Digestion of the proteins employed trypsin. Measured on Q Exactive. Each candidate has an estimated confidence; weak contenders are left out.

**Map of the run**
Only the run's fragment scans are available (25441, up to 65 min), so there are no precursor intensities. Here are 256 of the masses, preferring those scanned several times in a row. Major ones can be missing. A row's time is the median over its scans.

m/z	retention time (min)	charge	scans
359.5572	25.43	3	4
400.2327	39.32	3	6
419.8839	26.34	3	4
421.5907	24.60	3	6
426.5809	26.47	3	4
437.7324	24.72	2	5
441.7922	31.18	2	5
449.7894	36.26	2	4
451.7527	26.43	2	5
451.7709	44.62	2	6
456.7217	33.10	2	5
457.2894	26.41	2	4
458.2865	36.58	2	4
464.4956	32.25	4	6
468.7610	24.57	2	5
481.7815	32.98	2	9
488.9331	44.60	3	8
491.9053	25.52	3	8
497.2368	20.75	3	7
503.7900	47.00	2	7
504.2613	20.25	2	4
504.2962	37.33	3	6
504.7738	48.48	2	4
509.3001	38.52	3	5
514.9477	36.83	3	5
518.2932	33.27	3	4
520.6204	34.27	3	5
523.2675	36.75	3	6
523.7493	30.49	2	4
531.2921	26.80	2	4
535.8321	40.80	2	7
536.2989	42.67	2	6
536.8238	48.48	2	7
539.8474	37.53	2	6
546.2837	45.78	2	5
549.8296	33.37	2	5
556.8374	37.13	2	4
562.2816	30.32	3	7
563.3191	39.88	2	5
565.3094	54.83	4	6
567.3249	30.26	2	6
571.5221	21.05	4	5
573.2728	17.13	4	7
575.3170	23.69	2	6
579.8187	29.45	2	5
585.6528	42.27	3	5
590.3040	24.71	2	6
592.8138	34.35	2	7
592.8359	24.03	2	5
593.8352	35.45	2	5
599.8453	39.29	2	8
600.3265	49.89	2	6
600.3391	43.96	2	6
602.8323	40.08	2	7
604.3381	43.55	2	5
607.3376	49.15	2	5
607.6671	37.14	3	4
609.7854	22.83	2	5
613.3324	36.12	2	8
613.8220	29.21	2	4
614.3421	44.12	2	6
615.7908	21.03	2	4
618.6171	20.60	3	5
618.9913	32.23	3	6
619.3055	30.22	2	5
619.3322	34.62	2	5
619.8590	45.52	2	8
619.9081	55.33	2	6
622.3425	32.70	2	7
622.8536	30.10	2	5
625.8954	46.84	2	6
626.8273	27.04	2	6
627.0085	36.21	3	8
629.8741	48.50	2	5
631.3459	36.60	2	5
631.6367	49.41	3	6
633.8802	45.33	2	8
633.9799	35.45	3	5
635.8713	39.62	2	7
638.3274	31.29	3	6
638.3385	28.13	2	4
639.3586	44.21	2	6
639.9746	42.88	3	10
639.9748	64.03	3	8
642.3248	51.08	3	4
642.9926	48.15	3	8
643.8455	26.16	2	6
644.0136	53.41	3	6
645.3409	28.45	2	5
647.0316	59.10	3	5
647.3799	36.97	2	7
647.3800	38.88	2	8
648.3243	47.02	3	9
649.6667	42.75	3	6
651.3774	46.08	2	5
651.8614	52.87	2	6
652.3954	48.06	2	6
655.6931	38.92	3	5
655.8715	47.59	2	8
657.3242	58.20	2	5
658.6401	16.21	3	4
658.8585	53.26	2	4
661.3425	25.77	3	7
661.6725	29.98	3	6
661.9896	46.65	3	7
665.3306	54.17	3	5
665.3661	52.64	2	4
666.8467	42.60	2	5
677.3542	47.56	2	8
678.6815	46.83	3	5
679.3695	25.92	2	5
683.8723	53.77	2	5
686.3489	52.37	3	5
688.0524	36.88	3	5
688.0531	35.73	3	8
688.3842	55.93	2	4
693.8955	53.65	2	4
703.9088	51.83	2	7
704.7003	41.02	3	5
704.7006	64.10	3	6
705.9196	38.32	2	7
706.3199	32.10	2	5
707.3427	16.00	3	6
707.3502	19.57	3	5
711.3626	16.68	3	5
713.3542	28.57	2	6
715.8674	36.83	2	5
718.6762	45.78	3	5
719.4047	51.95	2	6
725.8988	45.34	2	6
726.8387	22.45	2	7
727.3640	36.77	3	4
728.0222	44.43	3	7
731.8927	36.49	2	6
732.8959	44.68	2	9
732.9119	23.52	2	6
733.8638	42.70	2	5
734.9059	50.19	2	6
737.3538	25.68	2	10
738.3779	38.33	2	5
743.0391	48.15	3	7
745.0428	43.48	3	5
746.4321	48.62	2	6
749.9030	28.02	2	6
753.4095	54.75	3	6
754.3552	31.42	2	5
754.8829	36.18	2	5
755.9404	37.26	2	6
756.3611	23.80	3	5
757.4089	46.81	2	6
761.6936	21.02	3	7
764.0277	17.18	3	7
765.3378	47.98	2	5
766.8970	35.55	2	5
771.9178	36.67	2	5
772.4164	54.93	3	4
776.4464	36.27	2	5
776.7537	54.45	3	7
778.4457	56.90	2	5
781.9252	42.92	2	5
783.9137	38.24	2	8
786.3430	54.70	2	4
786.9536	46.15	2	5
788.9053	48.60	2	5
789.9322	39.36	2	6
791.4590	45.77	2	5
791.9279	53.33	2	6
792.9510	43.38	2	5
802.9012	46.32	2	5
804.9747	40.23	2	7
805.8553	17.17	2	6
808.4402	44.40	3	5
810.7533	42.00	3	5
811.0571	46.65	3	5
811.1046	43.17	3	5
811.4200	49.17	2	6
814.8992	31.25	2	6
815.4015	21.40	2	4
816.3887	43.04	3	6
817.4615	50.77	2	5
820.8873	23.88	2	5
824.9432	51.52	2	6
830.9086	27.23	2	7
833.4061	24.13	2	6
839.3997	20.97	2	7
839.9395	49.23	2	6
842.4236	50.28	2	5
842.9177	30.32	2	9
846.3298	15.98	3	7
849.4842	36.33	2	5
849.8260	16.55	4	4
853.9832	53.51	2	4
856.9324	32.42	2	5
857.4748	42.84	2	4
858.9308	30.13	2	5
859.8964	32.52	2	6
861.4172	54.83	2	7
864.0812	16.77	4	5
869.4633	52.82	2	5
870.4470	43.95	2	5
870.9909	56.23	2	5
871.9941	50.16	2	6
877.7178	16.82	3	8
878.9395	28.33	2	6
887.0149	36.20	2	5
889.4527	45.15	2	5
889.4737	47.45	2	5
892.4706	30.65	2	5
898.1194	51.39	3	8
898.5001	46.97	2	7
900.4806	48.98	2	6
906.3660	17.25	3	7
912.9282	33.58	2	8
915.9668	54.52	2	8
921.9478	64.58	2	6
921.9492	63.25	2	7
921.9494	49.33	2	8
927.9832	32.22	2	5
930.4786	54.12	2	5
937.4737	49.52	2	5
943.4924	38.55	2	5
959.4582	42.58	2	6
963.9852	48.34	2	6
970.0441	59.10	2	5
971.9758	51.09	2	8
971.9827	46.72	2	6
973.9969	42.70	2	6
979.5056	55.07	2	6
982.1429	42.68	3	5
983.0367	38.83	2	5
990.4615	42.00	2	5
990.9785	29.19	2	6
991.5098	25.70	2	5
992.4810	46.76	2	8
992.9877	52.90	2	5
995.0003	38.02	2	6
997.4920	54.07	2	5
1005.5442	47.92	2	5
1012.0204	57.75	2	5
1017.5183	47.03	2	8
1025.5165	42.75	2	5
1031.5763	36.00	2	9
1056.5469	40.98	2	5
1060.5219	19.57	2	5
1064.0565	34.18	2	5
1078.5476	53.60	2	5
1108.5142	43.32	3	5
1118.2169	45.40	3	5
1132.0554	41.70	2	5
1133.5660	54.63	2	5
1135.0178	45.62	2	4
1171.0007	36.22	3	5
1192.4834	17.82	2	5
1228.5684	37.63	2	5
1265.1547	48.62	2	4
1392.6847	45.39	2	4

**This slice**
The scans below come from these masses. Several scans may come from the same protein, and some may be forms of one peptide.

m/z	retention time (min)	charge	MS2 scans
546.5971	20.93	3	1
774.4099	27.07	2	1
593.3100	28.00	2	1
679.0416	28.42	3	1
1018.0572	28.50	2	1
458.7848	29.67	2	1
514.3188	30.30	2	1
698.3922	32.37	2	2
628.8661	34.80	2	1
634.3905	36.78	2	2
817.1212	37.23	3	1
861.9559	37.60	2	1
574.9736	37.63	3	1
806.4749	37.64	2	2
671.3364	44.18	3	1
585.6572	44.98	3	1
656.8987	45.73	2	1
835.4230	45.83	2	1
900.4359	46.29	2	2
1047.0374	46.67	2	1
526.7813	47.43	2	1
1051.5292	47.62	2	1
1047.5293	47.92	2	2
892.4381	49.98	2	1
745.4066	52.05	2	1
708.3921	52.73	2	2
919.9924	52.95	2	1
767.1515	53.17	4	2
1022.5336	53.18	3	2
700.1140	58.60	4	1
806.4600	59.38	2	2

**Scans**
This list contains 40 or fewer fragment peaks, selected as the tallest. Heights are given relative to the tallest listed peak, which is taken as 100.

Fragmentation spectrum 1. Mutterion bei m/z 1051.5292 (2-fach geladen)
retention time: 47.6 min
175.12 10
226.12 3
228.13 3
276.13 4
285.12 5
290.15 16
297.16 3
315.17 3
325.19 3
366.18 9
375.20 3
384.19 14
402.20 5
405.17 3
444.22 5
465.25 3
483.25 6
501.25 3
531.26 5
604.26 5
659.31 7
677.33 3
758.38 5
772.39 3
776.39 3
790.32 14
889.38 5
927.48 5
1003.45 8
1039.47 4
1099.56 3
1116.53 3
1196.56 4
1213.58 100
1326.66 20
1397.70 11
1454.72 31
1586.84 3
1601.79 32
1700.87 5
Peak identities:
y1 +R	175.12
y2 +D	290.15
y3 +D	405.17
y5 +QA	604.26
y7 +GE	790.32
y9 +NV	1003.45
y10 +L	1116.53
y11 +P	1213.58
y12 +L	1326.66
y13 +A	1397.70
y14 +G	1454.72
y15 +F	1601.79
y16 +V	1700.87
b4	315.17
b5 +S	402.20
b9	776.39
y11-NH3	1196.56
b4-H2O	297.16
b5-H2O	384.19
b6-H2O	483.25
b9-H2O	758.38
int. LN	228.13
int. FGA	276.13
int. PLN	325.19
int. VFGA	375.20
Peptide call: VSAGSVFGALPLNVGEQADDR (99%)

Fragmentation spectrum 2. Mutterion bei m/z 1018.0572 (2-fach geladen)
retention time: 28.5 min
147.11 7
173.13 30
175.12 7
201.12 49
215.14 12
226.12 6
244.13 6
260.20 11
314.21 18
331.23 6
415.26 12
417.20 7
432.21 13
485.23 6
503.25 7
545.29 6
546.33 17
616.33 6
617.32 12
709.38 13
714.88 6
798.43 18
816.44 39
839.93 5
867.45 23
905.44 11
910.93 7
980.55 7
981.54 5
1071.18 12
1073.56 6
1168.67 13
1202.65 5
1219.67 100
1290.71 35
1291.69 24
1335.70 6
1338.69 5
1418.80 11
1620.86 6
Peak identities:
y1 +K	147.11
y2 +I	260.20
y3 +A	331.23
y5 +SQ	546.33
y6 +Y	709.38
y8 +GT	867.45
y9 +I	980.55
y12 +PAA	1219.67
y13 +A	1290.71
y14 +K	1418.80
y16 +SD	1620.86
b2 +TV	201.12
b3 +I	314.21
b4 +T	415.26
b6 +SD	617.32
b8 +KA	816.44
b12	1168.67
y12-NH3	1202.65
b8-H2O	798.43
a2	173.13
int. IT	215.14
int. DK	244.13
int. ITSD	417.20
int. TSDK	432.21
Peptide call: TVITSDKAPAAIGTYSQAIK (99%)

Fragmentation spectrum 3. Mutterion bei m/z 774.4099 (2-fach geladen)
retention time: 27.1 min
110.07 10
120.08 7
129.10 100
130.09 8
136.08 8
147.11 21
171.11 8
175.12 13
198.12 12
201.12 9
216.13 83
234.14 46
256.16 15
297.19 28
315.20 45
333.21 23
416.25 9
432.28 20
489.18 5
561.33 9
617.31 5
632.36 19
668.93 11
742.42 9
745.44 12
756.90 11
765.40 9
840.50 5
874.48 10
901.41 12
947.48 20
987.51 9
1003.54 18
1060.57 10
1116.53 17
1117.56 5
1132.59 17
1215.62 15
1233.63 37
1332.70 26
Peak identities:
y1 +K	147.11
y2 +S	234.14
y3 +V	333.21
y4 +V	432.28
y5 +E	561.33
y6 +A	632.36
y7 +I	745.44
y8 +E	874.48
y9 +E	1003.54
y10 +E	1132.59
y11 +T	1233.63
y11 2+	617.31
y12 +V	1332.70
b2 +SK	216.13
b3 +V	315.20
b4 +T	416.25
b9	987.51
b10 +E	1116.53
b11 +V	1215.62
y1-H2O	129.10
y1-NH3	130.09
b2-H2O	198.12
b3-H2O	297.19
precursor-H2O 2+	765.40
int. VT	201.12
int. TEEE	489.18
Peptide call: SKVTEEEIAEVVSK (99%)

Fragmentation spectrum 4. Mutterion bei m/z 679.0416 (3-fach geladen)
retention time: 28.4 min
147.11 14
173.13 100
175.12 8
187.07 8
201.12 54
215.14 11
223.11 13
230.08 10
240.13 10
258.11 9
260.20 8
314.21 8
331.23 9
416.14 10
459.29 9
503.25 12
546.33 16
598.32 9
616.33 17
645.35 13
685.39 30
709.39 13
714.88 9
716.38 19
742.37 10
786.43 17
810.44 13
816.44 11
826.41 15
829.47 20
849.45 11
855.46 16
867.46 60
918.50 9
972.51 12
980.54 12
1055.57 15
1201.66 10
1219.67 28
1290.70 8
The same neutral mass as scan 2, in a different charge state and at about the same time. Shared peaks include scan 2's y2, y3, y5, y6, y8, y9, y12 and y13.
Peak identities:
y1 +K	147.11
y2 +I	260.20
y3 +A	331.23
y4 +Q	459.29
y5 +S	546.33
y6 +Y	709.39
y7 +T	810.44
y8 +G	867.46
y9 +I	980.54
y12 +PAA	1219.67
y13 +A	1290.70
b2 +TV	201.12
b3 +I	314.21
b8	816.44
b11 +PAA	1055.57
y8-H2O	849.45
y12-H2O	1201.66
a2	173.13
int. IT	215.14
int. APA	240.13
Peptide call: TVITSDKAPAAIGTYSQAIK (99%)

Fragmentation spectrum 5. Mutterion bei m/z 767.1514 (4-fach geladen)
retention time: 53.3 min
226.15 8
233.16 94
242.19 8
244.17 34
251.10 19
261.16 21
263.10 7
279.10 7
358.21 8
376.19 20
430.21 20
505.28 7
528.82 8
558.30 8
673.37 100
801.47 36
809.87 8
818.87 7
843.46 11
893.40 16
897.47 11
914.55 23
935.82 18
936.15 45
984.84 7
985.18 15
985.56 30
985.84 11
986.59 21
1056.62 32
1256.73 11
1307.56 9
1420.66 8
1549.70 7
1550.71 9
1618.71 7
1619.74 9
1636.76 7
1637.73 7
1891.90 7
Peak identities:
y2 +PK	244.17
y3 +N	358.21
y4 +F	505.28
y6 +PA	673.37
y7 +K	801.47
y8 +L	914.55
y10 +AA	1056.62
y10 2+	528.82
y12 +SL	1256.73
y24 3+	897.47
y25 3+ +D	935.82
y26 3+ +F	984.84
b2 +LF	261.16
b3 +D	376.19
y2-H2O	226.15
b13-H2O	1549.70
b13-NH3	1550.71
a2	233.16
int. LK	242.19
int. DY-CO	251.10
int. FD	263.10
int. DY	279.10
int. PAFN	430.21
y25 3+ isotope	936.15
Peptide call: LFDYDETIRPDTTLESLAALKPAFNPK (90%)

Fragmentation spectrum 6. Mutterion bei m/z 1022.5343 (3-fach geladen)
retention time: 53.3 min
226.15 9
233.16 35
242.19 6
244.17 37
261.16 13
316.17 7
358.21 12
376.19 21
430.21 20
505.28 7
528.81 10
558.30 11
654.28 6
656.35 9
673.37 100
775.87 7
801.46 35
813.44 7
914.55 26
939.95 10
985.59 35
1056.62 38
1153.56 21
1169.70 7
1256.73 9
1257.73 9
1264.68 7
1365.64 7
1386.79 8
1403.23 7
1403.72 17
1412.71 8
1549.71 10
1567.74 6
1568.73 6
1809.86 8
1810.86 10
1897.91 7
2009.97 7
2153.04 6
The same neutral mass as scan 5, in a different charge state and at about the same time. Shared peaks include that scan's y3, y4, y6, y7, y8, y10, y10 2+ and y12.
Peak identities:
y2 +PK	244.17
y3 +N	358.21
y4 +F	505.28
y6 +PA	673.37
y7 +K	801.46
y8 +L	914.55
y9 +A	985.59
y10 +A	1056.62
y10 2+	528.81
y11 +L	1169.70
y12 +S	1256.73
y25 2+	1403.23
b2 +LF	261.16
b3 +D	376.19
b5 +YD	654.28
b9	1153.56
b11 +PD	1365.64
b13 +TT	1567.74
b15 +LE	1809.86
b17 +SL	2009.97
y2-H2O	226.15
y6-NH3	656.35
b13-H2O	1549.71
b13-NH3 2+	775.87
b16-H2O 2+	939.95
a2	233.16
int. LK	242.19
int. PAF	316.17
int. PAFN	430.21
y12 isotope	1257.73
y25 2+ isotope	1403.72
b15 isotope	1810.86
Peptide call: LFDYDETIRPDTTLESLAALKPAFNPK (99%)

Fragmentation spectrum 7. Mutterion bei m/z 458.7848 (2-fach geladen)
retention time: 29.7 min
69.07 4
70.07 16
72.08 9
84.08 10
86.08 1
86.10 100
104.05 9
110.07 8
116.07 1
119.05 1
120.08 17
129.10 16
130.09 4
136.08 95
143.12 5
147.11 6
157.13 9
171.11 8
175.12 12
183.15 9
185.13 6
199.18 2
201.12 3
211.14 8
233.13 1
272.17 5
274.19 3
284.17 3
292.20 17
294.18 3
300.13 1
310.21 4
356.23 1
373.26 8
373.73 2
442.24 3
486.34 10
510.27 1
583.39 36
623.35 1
Peak identities:
y1 +R	175.12
y2 +V	274.19
y3 +V	373.26
y4 +L	486.34
y5 +P	583.39
y5 2+	292.20
y6 2+ +Y	373.73
b2 +IG	171.11
y3-NH3	356.23
a2	143.12
int. PL-CO	183.15
int. PL	211.14
int. PLV	310.21
Imm-P	70.07
Imm-V	72.08
Imm-L/I	86.10
Imm-Y	136.08
Peptide call: IGYPLVVR (99%)
From: Carbamoyl phosphate synthase large chain (carB, P14846)

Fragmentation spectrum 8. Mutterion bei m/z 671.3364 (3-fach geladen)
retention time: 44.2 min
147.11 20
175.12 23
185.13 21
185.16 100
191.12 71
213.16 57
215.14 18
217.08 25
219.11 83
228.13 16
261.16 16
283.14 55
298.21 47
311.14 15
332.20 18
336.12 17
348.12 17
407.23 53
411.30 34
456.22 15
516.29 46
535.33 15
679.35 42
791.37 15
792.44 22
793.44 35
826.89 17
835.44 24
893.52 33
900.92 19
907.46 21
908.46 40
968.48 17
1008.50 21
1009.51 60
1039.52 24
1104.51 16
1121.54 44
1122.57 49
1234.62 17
Peak identities:
y1 +K	147.11
y3 +PY	407.23
y4 +K	535.33
y6 +WN	835.44
y9 +GND	1121.54
y10 +L	1234.62
y13 2+ +MSE	791.37
y14 2+ +A	826.89
b2 +VL	213.16
y9-NH3	1104.51
a2	185.16
int. LFA	332.20
int. MSE	348.12
Peptide call: VLFAMSELGNDWNKPYK (99%)

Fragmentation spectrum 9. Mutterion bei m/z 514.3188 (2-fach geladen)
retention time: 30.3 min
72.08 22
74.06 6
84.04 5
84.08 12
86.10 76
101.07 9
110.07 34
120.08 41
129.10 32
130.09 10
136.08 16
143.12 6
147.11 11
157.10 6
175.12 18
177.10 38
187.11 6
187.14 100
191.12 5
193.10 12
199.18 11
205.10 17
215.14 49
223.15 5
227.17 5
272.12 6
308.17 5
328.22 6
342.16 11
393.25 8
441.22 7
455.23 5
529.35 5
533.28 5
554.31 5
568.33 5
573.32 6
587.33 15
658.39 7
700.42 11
Peak identities:
y1 +K	147.11
y3 +FV	393.25
y5 +GH	587.33
y6 +L	700.42
b2 +TL	215.14
b3 +L	328.22
y1-H2O	129.10
y1-NH3	130.09
a1	74.06
a2	187.14
int. LL-CO	199.18
int. LL	227.17
int. LGH	308.17
int. GHF	342.16
int. GHFV	441.22
Imm-V	72.08
Imm-K-NH3	84.08
Imm-L/I	86.10
Imm-H	110.07
Imm-F	120.08
Peptide call: TLLLGHFVK (99%)

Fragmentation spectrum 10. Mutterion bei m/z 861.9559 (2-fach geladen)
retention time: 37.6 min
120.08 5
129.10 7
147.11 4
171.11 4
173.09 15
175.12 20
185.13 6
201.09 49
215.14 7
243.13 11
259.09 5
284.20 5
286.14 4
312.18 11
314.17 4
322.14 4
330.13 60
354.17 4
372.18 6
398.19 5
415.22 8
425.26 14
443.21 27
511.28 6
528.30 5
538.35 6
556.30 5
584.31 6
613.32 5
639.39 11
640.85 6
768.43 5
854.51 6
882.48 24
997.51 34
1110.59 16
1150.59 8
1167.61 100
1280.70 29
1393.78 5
Peak identities:
y1 +R	175.12
y2 +H	312.18
y3 +L	425.26
y4 +I	538.35
y5 +T	639.39
y6 +E	768.43
y7 +N	882.48
y8 +D	997.51
y9 +L	1110.59
y10 +G	1167.61
y10 2+	584.31
y11 +L	1280.70
y11 2+	640.85
y12 +L	1393.78
b2 +AE	201.09
b3 +E	330.13
b4 +L	443.21
b5 +L	556.30
b6 +G	613.32
y10-NH3	1150.59
a2	173.09
a4	415.22
a5	528.30
int. LG	171.11
int. TI	215.14
int. EL	243.13
int. EE	259.09
int. LLG	284.20
int. GLD	286.14
int. EEL-H2O	354.17
int. EEL	372.18
Peptide call: AEELLGLDNETILHR (99%)

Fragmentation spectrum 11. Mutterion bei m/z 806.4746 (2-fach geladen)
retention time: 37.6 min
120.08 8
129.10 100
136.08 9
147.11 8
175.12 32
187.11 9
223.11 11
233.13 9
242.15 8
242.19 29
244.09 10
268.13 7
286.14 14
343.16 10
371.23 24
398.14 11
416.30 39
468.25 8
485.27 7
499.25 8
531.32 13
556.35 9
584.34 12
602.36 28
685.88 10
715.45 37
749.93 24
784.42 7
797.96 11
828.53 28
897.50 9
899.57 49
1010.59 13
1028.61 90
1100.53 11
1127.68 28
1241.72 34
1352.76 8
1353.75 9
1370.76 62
Peak identities:
y1 +R	175.12
y3 +LK	416.30
y4 +D	531.32
y5 +A	602.36
y6 +I	715.45
y7 +L	828.53
y8 +A	899.57
y9 +E	1028.61
y10 +V	1127.68
y11 +N	1241.72
y12 +E	1370.76
y12 2+	685.88
y13 2+ +K	749.93
b2 +LK	242.19
b3 +E	371.23
b4 +N	485.27
b5 +V	584.34
b7 +EA	784.42
b8 +L	897.50
b9 +I	1010.59
y12-H2O	1352.76
b4-NH3	468.25
a5	556.35
precursor-NH3 2+	797.96
int. EN	244.09
int. ENV	343.16
Peptide call: LKENVEALIADLKR (99%)

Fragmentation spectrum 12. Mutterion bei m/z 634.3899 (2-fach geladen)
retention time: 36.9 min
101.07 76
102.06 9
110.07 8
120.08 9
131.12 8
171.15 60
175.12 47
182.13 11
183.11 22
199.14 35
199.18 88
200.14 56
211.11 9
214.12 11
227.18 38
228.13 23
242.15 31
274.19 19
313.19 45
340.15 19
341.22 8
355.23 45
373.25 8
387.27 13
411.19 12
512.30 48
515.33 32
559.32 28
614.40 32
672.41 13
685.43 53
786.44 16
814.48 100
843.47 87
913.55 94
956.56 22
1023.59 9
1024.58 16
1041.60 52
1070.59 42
Peak identities:
y1 +R	175.12
y2 +V	274.19
y3 +L	387.27
y4 +Q	515.33
y5 +V	614.40
y6 +A	685.43
y7 +E	814.48
y8 +V	913.55
y9 +Q	1041.60
b2 +IL	227.18
b3 +Q	355.23
y9-H2O	1023.59
y9-NH3	1024.58
y9-H2O 2+	512.30
a2	199.18
int. QV-CO	200.14
int. QV	228.13
int. LQ	242.15
int. LQV	341.22
Imm-Q	101.07
Imm-E	102.06
Peptide call: ILQVEAVQLVR (99%)

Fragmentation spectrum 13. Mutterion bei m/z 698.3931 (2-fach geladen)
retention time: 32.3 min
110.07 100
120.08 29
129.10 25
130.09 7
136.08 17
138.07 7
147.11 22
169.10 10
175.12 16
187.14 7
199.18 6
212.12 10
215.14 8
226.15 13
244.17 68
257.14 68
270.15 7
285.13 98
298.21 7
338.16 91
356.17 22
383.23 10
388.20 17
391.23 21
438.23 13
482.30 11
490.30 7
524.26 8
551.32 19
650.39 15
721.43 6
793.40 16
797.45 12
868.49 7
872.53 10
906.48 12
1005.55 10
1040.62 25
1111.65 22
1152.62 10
Peak identities:
y1 +K	147.11
y2 +P	244.17
y3 +F	391.23
y4 +V	490.30
y8	872.53
y10 +PA	1040.62
y11 +A	1111.65
b2 +HF	285.13
b3 +A	356.17
b5 +PA	524.26
b8 +PTA	793.40
b9 +I	906.48
b10 +V	1005.55
b11 +F	1152.62
y1-H2O	129.10
y1-NH3	130.09
y2-H2O	226.15
b3-H2O	338.16
b8-H2O 2+	388.20
a2	257.14
int. AP	169.10
int. APT	270.15
int. PTAI	383.23
int. PAPTA	438.23
int. PTAIV	482.30
int. PAPTAI	551.32
Imm-H	110.07
Imm-F	120.08
Peptide call: HFAPAPTAIVFPK (99%)

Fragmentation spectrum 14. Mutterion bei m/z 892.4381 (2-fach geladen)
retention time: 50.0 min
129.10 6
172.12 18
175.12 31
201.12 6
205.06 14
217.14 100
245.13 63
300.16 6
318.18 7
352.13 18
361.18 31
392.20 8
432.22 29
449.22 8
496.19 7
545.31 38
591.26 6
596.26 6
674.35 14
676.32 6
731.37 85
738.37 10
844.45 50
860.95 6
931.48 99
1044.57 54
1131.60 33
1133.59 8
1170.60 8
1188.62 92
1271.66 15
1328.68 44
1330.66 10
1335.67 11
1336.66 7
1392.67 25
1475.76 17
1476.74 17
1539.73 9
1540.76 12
Peak identities:
y1 +R	175.12
y3 +GE	361.18
y4 +A	432.22
y5 +L	545.31
y6 +E	674.35
y7 +G	731.37
y8 +L	844.45
y9 +S	931.48
y10 +L	1044.57
y11 +S	1131.60
y12 +G	1188.62
y13 +M(ox)	1335.67
y14 +G	1392.67
y15 +F	1539.73
b2 +ML	245.13
b3 +F	392.20
b4 +G	449.22
b5 +M(ox)	596.26
y12-H2O	1170.60
y13-CH4SO	1271.66
y14-CH4SO	1328.68
y15-CH4SO	1475.76
a2	217.14
int. SL	201.12
int. GM(ox)	205.06
int. LGE	300.16
int. LFG	318.18
int. FGM(ox)	352.13
Peptide call: MLFGM(ox)GSLSLGELAGER (99%)

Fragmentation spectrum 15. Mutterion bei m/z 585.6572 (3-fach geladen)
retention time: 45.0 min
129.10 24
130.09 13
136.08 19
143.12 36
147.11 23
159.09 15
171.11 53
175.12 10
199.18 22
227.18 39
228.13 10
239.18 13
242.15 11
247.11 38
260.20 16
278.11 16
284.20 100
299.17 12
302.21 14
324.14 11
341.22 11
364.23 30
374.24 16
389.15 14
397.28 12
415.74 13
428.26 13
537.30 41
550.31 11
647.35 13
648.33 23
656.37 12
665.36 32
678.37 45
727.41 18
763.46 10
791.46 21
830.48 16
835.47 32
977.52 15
Peak identities:
y1 +K	147.11
y2 +L	260.20
y3 +N	374.24
y4 +Y	537.30
y5 +Q	665.36
y7 +GL	835.47
b2 +LL	227.18
b3 +H	364.23
b4 +W	550.31
b6 +AG	678.37
b7 +L	791.46
b9 +EG	977.52
y1-H2O	129.10
y1-NH3	130.09
y5-NH3	648.33
a2	199.18
a7	763.46
int. GL-CO	143.12
int. GL	171.11
int. NL	228.13
int. LQ	242.15
int. YN	278.11
int. GLQ	299.17
int. HW	324.14
Imm-Y	136.08
Imm-W	159.09
Peptide call: LLHWAGLEGLQYNLK (99%)

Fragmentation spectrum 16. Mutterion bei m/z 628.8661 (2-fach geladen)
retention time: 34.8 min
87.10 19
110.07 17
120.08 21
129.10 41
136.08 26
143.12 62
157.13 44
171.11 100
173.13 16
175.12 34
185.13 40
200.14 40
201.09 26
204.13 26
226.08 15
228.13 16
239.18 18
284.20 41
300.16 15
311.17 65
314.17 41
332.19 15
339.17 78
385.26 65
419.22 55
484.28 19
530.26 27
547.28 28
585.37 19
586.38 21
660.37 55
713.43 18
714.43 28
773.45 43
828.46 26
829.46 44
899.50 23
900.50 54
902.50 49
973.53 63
Peak identities:
y2 +GK	204.13
y3 +Q	332.19
y4 +S	419.22
y5 +Q	547.28
y6 +L	660.37
y7 +I	773.45
y9 +E(me)G	973.53
b2 +VA	171.11
b3 +I	284.20
b5 +E(me)G	484.28
y1-H2O	129.10
y5-NH3	530.26
a2	143.12
int. IE(me)G	314.17
Peptide call: VAIE(me)GILQSQGK (85%)

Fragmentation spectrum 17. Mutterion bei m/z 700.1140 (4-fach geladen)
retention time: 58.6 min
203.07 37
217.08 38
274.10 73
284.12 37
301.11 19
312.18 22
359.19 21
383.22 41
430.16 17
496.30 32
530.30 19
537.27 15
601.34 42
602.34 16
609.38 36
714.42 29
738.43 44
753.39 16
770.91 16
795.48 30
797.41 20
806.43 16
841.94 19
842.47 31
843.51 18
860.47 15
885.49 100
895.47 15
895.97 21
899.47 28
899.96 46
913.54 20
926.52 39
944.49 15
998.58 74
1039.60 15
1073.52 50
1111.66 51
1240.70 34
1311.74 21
Peak identities:
y7	795.48
y8 +M	926.52
y9 +L	1039.60
y13 2+	753.39
y16 2+ +ANV	895.47
y24 3+	899.47
b2 +TD	217.08
b3 +G	274.10
y16 2+ isotope	895.97
Peptide call: TDGLPTYFLANVVDDHLMGITHVLR (90%)

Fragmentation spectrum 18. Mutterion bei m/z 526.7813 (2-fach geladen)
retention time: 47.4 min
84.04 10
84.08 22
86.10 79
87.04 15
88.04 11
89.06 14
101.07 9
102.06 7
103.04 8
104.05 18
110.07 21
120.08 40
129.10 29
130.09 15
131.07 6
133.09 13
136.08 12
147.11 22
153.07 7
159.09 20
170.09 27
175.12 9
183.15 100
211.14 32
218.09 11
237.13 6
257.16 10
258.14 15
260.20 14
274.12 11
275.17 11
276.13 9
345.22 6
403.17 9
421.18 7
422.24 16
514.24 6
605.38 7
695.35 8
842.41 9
Peak identities:
y1 +K	147.11
y2 +Q	275.17
y3 +F	422.24
y5 +SW	695.35
y6 +F	842.41
b2 +PL	211.14
y1-H2O	129.10
y1-NH3	130.09
y2-H2O	257.16
y2-NH3	258.14
a2	183.15
int. SW	274.12
int. FQ	276.13
int. FSW-H2O	403.17
int. FSW	421.18
Imm-Q-NH3	84.04
Imm-K-NH3	84.08
Imm-L/I	86.10
Imm-Q	101.07
Imm-F	120.08
Imm-W	159.09
Peptide call: PLFSWFQK (99%)

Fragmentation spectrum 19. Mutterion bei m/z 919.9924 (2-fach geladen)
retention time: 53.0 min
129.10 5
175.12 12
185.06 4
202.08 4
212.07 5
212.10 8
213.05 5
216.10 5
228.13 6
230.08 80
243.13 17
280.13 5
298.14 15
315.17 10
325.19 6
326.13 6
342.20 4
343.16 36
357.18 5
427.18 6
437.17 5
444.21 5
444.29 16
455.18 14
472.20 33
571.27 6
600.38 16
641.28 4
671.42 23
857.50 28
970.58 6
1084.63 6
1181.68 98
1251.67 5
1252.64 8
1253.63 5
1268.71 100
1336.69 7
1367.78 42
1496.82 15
Peak identities:
y1 +R	175.12
y4 +GLV	444.29
y6 +GV	600.38
y7 +A	671.42
y8 +W	857.50
y9 +L	970.58
y10 +N	1084.63
y11 +P	1181.68
y12 +S	1268.71
y13 +V	1367.78
y14 +E	1496.82
b2 +DN	230.08
b3 +L	343.16
b4 +E	472.20
b5 +V	571.27
y12-NH3	1251.67
b2-H2O	212.07
b2-NH3	213.05
b3-NH3	326.13
b4-NH3	455.18
b6-NH3	641.28
a2	202.08
a3	315.17
a4	444.21
int. PN	212.10
int. NL	228.13
int. LE	243.13
int. PNL	325.19
int. LEV	342.20
int. NLE	357.18
Peptide call: DNLEVSPNLWAGVGLVR (99%)

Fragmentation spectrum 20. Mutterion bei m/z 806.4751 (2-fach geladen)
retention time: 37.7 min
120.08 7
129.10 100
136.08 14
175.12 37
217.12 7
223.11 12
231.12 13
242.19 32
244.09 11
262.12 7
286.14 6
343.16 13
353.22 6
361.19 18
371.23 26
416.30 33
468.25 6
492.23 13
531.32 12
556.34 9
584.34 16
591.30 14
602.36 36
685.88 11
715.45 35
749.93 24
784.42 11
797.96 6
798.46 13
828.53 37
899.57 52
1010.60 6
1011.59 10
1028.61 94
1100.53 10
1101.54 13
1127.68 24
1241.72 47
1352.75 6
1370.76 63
Same precursor as scan 11 and at about the same time. The peaks in common include scan 11's y7, y8, y9, y10, y11, y12, y12 2+ and y13 2+.
Peak identities:
y1 +R	175.12
y3 +LK	416.30
y4 +D	531.32
y5 +A	602.36
y6 +I	715.45
y7 +L	828.53
y8 +A	899.57
y9 +E	1028.61
y10 +V	1127.68
y11 +N	1241.72
y12 +E	1370.76
y12 2+	685.88
y13 2+ +K	749.93
b2 +LK	242.19
b3 +E	371.23
b5 +NV	584.34
b7 +EA	784.42
y9-NH3	1011.59
y12-H2O	1352.75
b3-H2O	353.22
b4-NH3	468.25
a5	556.34
precursor-NH3 2+	797.96
int. EN	244.09
int. ENV	343.16
Peptide call: LKENVEALIADLKR (99%)

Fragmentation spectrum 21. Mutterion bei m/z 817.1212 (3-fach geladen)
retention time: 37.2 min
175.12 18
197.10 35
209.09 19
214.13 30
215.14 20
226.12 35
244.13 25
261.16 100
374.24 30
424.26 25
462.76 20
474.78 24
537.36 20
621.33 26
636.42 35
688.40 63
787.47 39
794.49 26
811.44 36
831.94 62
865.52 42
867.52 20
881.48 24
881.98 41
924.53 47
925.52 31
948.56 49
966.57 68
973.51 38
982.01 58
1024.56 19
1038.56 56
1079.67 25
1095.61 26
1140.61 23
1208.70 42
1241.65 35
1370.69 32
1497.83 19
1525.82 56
Peak identities:
y2 +NK	261.16
y3 +L	374.24
y6 +SNL	688.40
y7 +V	787.47
y8 +H	924.53
y8 2+	462.76
y10 +SE	1140.61
y11 +T	1241.65
y11 2+	621.33
y12 +E	1370.69
b2 +GR	214.13
b4 +PI	424.26
b5 +L	537.36
b6 +V	636.42
b8 +GT	794.49
b9 +A	865.52
b10 +T	966.57
b11 +I	1079.67
b12 +E	1208.70
b15 +TSE	1525.82
b16 2+ +H	831.94
b17 2+ +V	881.48
b19 2+ +SN	982.01
b20 2+ +L	1038.56
y2-NH3	244.13
b2-NH3	197.10
b10-H2O	948.56
b10-H2O 2+	474.78
b19-NH3 2+	973.51
a15	1497.83
precursor-NH3 3+	811.44
int. TI	215.14
b17 2+ isotope	881.98
Peptide call: GRPILVGTATIETSEHVSNLLNK (99%)

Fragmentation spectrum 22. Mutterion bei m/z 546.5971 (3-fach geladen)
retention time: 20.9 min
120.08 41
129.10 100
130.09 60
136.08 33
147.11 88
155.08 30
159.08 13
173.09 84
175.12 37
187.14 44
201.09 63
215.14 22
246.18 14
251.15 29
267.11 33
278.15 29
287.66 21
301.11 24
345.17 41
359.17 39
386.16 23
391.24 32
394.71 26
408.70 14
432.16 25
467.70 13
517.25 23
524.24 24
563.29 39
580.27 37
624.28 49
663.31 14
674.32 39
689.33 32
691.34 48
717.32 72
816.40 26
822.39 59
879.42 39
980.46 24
Peak identities:
y1 +K	147.11
y2 +M	278.15
y3 +L	391.24
y5 +GD	563.29
y6 +Q	691.34
y7 +M	822.39
b2 +AE	201.09
b5 +LHE	580.27
b6 +H	717.32
b6 2+	359.17
b7 +V	816.40
b7 2+	408.70
b11 2+	624.28
y1-H2O	129.10
y1-NH3	130.09
y6-NH3	674.32
a2	173.09
a6	689.33
int. LH	251.15
int. HE	267.11
int. QGD	301.11
int. MQGD	432.16
int. LHEH	517.25
Peptide call: AELHEHVMQGDLMK (99%)

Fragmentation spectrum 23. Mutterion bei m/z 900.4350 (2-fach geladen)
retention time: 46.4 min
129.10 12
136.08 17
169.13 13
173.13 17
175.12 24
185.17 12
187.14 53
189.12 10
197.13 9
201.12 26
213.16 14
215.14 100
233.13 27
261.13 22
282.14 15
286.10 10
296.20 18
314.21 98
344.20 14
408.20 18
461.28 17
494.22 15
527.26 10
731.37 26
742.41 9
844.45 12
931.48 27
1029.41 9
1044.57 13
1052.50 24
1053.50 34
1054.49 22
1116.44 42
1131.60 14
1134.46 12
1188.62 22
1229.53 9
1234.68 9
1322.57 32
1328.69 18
Compared with scan 14, this peptide measures about 15.99 Da heavier. Shared peaks include scan 14's y1, y7, y8, y9, y10, y11 and y12. Moved by the same mass: scan 14's b2 to 261.13, b3 to 408.20.
Peak identities:
y1 +R	175.12
y7	731.37
y8 +L	844.45
y9 +S	931.48
y10 +L	1044.57
y11 +S	1131.60
y12 +G	1188.62
b2 +M(ox)L	261.13
b3 +F	408.20
b2-CH4SO	197.13
b3-CH4SO	344.20
a2	233.13
int. LSL-H2O	296.20
int. LSL	314.21
Peptide call: M(ox)LFGM(ox)GSLSLGELAGER (99%)

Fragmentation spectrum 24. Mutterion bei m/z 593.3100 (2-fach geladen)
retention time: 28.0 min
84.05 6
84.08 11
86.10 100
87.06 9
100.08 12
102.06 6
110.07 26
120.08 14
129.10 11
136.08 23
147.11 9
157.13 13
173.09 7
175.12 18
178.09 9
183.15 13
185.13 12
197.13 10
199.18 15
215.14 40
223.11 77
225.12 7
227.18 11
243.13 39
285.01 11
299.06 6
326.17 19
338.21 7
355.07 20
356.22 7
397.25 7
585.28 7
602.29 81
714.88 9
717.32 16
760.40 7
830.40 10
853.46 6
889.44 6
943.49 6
Peak identities:
y1 +R	175.12
y5	602.29
y6 +D	717.32
y7 +L	830.40
y8 +L	943.49
b2 +EL	243.13
b3 +L	356.22
b2-H2O	225.12
b3-H2O	338.21
a1	102.06
a2	215.14
int. LL-CO	199.18
int. LL	227.18
int. LDP	326.17
Imm-E-H2O	84.05
Imm-L/I	86.10
Peptide call: ELLLDPSQDR (99%)

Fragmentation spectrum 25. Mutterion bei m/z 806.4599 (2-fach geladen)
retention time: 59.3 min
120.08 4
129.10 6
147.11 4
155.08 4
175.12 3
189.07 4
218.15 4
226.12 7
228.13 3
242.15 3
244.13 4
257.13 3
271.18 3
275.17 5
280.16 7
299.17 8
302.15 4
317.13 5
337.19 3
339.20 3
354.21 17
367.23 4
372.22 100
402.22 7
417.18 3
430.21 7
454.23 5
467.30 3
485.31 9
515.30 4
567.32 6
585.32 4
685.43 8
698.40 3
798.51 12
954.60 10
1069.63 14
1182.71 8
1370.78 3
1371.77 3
Peak identities:
y1 +K	147.11
y2 +A	218.15
y3 +G	275.17
y4 +P	372.22
y5 +I	485.31
y7 +SL	685.43
y8 +L	798.51
y10 +GV	954.60
y11 +D	1069.63
y12 +L	1182.71
y14 +GM	1370.78
b3 +AGI	242.15
b4 +G	299.17
b5 +M	430.21
y1-H2O	129.10
y4-H2O	354.21
a4	271.18
a5	402.22
int. PG	155.08
int. GM	189.07
int. PGA	226.12
int. GIG	228.13
int. IGM	302.15
int. IPGA	339.20
int. GMLD	417.18
y14 isotope	1371.77
Peptide call: AGIGMLDGVLSLIPGAK (99%)

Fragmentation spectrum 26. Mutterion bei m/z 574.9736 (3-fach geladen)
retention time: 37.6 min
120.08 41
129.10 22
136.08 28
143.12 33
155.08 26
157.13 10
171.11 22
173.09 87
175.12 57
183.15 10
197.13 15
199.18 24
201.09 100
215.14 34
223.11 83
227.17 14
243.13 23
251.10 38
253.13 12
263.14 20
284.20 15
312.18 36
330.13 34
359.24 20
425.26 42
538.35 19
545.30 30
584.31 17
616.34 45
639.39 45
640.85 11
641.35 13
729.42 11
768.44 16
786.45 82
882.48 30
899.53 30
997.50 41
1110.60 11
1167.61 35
Same neutral mass as scan 10, at another charge and at about the same time. Recurring here: that scan's y5, y6, y7, y8, y9, y10, y10 2+ and y11 2+.
Peak identities:
y1 +R	175.12
y2 +H	312.18
y3 +L	425.26
y4 +I	538.35
y5 +T	639.39
y6 +E	768.44
y7 +N	882.48
y8 +D	997.50
y9 +L	1110.60
y10 +G	1167.61
y10 2+	584.31
y11 2+ +L	640.85
b2 +AE	201.09
b3 +E	330.13
a2	173.09
int. LG-CO	143.12
int. LG	171.11
int. TI-H2O	197.13
int. LL-CO	199.18
int. TI	215.14
int. LL	227.17
int. EL	243.13
int. LLG	284.20
y11 2+ isotope	641.35
Peptide call: AEELLGLDNETILHR (99%)

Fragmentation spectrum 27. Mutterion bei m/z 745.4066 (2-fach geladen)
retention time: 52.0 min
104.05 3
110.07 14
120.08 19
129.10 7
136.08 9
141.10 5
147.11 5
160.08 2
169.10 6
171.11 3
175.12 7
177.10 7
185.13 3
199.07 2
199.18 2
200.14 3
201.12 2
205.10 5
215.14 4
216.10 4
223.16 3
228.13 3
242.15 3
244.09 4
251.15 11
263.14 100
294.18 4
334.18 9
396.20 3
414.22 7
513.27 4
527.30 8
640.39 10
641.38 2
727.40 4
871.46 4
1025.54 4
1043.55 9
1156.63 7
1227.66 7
Peak identities:
y2 +PF	263.14
y3 +A	334.18
b2 +HL	251.15
b3 +Y	414.22
b4 +L	527.30
b5 +L	640.39
b6 +S	727.40
b10	1043.55
b11 +L	1156.63
b12 +A	1227.66
b3-H2O	396.20
b10-H2O	1025.54
b10-H2O 2+	513.27
a2	223.16
int. AP-CO	141.10
int. AP	169.10
int. GL	171.11
int. LA	185.13
int. LS	201.12
int. GTG	216.10
int. GLA	242.15
Imm-H	110.07
Imm-F	120.08
Imm-Y	136.08
Peptide call: HLYLLSTGTGLAPF (99%)

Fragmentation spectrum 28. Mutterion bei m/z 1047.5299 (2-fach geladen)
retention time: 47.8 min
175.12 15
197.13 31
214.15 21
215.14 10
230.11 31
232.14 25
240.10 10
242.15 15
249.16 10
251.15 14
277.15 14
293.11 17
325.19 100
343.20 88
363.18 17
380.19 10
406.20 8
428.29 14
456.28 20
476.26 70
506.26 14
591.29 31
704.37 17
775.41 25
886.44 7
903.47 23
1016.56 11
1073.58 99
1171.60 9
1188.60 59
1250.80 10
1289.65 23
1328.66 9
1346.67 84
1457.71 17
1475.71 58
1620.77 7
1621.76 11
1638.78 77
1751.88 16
Peak identities:
y1 +R	175.12
y2 +G	232.14
y3 +M	363.18
y4 +L	476.26
y5 +D	591.29
y6 +L	704.37
y7 +A	775.41
y8 +Q	903.47
y9 +I	1016.56
y10 +G	1073.58
y11 +N(deam)	1188.60
y12 +T	1289.65
y13 +G	1346.67
y14 +E	1475.71
y15 +Y	1638.78
y16 +I	1751.88
b2 +IT	215.14
b3 +Q	343.20
b4 +I	456.28
y8-NH3	886.44
y13-H2O	1328.66
y14-H2O	1457.71
y15-H2O	1620.77
y15-NH3	1621.76
b2-H2O	197.13
b3-H2O	325.19
a4	428.29
int. QI-CO	214.15
int. TQ	230.11
int. QI	242.15
int. IY-CO	249.16
int. IY	277.15
int. YE	293.11
int. IYE	406.20
int. TQIY	506.26
Peptide call: ITQIYEGTN(deam)GIQALDLMGR (99%)

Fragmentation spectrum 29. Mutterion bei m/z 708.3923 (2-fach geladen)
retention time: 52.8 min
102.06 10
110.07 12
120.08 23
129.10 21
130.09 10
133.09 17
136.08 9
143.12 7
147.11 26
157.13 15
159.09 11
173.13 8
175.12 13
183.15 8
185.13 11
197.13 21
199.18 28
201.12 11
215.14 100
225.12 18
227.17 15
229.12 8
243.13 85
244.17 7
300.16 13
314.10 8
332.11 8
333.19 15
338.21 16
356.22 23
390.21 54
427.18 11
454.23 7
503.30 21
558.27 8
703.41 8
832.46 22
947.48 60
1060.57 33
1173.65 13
Peak identities:
y1 +K	147.11
y2 +W	333.19
y3 +G	390.21
y4 +I	503.30
y6 +SL	703.41
y7 +E	832.46
y8 +D	947.48
y9 +I	1060.57
y10 +L	1173.65
b2 +EL	243.13
b3 +L	356.22
y1-H2O	129.10
y1-NH3	130.09
b2-H2O	225.12
b3-H2O	338.21
a1	102.06
a2	215.14
int. SL-CO	173.13
int. LL-CO	199.18
int. SL	201.12
int. LL	227.17
int. ID	229.12
int. DES-H2O	314.10
int. DES	332.11
Imm-W	159.09
Peptide call: ELLIDESLIGWK (99%)
From: Carbamoyl phosphate synthase large chain (carB, P14846)

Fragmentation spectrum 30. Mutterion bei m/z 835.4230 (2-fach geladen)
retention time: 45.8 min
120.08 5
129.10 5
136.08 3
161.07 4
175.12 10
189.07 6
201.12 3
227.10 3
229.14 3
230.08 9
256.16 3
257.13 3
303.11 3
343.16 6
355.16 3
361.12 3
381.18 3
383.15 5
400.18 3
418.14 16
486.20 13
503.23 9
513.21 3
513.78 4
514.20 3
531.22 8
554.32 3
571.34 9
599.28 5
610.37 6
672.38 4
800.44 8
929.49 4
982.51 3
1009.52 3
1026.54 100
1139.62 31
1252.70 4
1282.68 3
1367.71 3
Peak identities:
y1 +R	175.12
y4 +PLW	571.34
y5 +T	672.38
y6 +Q	800.44
y7 +E	929.49
y8 +P	1026.54
y8 2+	513.78
y9 +L	1139.62
y10 +I	1252.70
b2 +GM	189.07
b3 +N	303.11
b4 +D	418.14
b5 +I	531.22
y8-NH3	1009.52
b5-H2O	513.21
b5-NH3	514.20
a2	161.07
a5	503.23
int. PE	227.10
int. ND	230.08
int. NDI	343.16
int. PEQ	355.16
int. MND	361.12
Peptide call: GMNDILPEQTPLWR (99%)

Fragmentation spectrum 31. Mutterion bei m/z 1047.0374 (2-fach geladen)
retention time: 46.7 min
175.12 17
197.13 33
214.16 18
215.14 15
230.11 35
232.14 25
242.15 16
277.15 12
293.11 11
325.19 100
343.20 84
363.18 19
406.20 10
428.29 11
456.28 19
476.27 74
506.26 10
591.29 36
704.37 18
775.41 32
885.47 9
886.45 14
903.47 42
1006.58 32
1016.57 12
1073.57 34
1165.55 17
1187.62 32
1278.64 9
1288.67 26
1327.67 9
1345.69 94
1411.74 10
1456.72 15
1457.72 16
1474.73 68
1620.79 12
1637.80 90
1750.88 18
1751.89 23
Compared with scan 28, this peptide measures about 0.99 Da lighter. Shared peaks include scan 28's y3, y4, y5, y6, y7, y8, y9 and y10. Moved by the same mass: that scan's y11 to 1187.62, y12 to 1288.67, y13 to 1345.69, y14 to 1474.73, y15 to 1637.80.
Peak identities:
y1 +R	175.12
y2 +G	232.14
y3 +M	363.18
y4 +L	476.27
y5 +D	591.29
y6 +L	704.37
y7 +A	775.41
y8 +Q	903.47
y9 +I	1016.57
y10 +G	1073.57
y11 +N	1187.62
y12 +T	1288.67
y13 +G	1345.69
y14 +E	1474.73
y15 +Y	1637.80
y16 +I	1750.88
b2 +IT	215.14
b3 +Q	343.20
b4 +I	456.28
y8-H2O	885.47
y8-NH3	886.45
y13-H2O	1327.67
y14-H2O	1456.72
y14-NH3	1457.72
y15-NH3	1620.79
b2-H2O	197.13
b3-H2O	325.19
a4	428.29
int. QI-CO	214.16
int. TQ	230.11
int. QI	242.15
int. IY	277.15
int. YE	293.11
int. IYE	406.20
int. TQIY	506.26
y16 isotope	1751.89
Peptide call: ITQIYEGTNGIQALDLMGR (99%)

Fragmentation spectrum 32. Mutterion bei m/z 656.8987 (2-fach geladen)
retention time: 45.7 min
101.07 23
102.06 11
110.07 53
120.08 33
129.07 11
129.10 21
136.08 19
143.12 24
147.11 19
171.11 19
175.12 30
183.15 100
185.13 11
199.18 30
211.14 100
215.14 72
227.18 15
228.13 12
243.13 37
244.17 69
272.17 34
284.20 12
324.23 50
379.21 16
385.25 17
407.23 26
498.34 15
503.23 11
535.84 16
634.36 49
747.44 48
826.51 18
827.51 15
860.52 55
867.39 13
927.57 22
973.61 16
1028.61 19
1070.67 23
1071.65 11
Peak identities:
y1 +K	147.11
y2 +P	244.17
y3 +Y	407.23
y6 +GGL	634.36
y7 +I	747.44
y8 +L	860.52
y9 +L	973.61
y10 +P	1070.67
y10 2+	535.84
b2 +LE	243.13
y1-H2O	129.10
a2	215.14
int. IGG	228.13
int. LIG	284.20
int. PLL	324.23
Imm-E	102.06
Imm-Y	136.08
Peptide call: LEPLLIGGLYPK (99%)

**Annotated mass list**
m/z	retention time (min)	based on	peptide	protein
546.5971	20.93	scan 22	AELHEHVMQGDLMK	-
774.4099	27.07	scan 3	SKVTEEEIAEVVSK	-
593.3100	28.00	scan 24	ELLLDPSQDR	-
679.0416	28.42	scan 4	TVITSDKAPAAIGTYSQAIK	-
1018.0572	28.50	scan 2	TVITSDKAPAAIGTYSQAIK	-
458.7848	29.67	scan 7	IGYPLVVR	carB
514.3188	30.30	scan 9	TLLLGHFVK	-
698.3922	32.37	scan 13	HFAPAPTAIVFPK	-
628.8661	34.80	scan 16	VAIE(me)GILQSQGK	-
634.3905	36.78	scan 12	ILQVEAVQLVR	-
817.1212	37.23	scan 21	GRPILVGTATIETSEHVSNLLNK	-
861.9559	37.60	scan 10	AEELLGLDNETILHR	-
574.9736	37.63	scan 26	AEELLGLDNETILHR	-
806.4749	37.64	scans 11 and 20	LKENVEALIADLKR	-
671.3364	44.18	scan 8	VLFAMSELGNDWNKPYK	-
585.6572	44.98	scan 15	LLHWAGLEGLQYNLK	-
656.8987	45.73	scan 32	LEPLLIGGLYPK	-
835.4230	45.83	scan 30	GMNDILPEQTPLWR	-
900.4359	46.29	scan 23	M(ox)LFGM(ox)GSLSLGELAGER	-
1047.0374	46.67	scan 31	ITQIYEGTNGIQALDLMGR	-
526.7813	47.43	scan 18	PLFSWFQK	-
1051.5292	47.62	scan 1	VSAGSVFGALPLNVGEQADDR	-
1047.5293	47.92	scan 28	ITQIYEGTN(deam)GIQALDLMGR	-
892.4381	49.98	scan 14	MLFGM(ox)GSLSLGELAGER	-
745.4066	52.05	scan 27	HLYLLSTGTGLAPF	-
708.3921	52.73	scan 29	ELLIDESLIGWK	carB
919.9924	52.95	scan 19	DNLEVSPNLWAGVGLVR	-
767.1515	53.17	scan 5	LFDYDETIRPDTTLESLAALKPAFNPK	-
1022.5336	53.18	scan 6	LFDYDETIRPDTTLESLAALKPAFNPK	-
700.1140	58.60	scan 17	TDGLPTYFLANVVDDHLMGITHVLR	-
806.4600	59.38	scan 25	AGIGMLDGVLSLIPGAK	-

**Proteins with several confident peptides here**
- Scans 7 and 29: 2 peptides of Carbamoyl phosphate synthase large chain (carB, P14846). These scans cover residues 203-214 and 708-715 of its 1075 residues.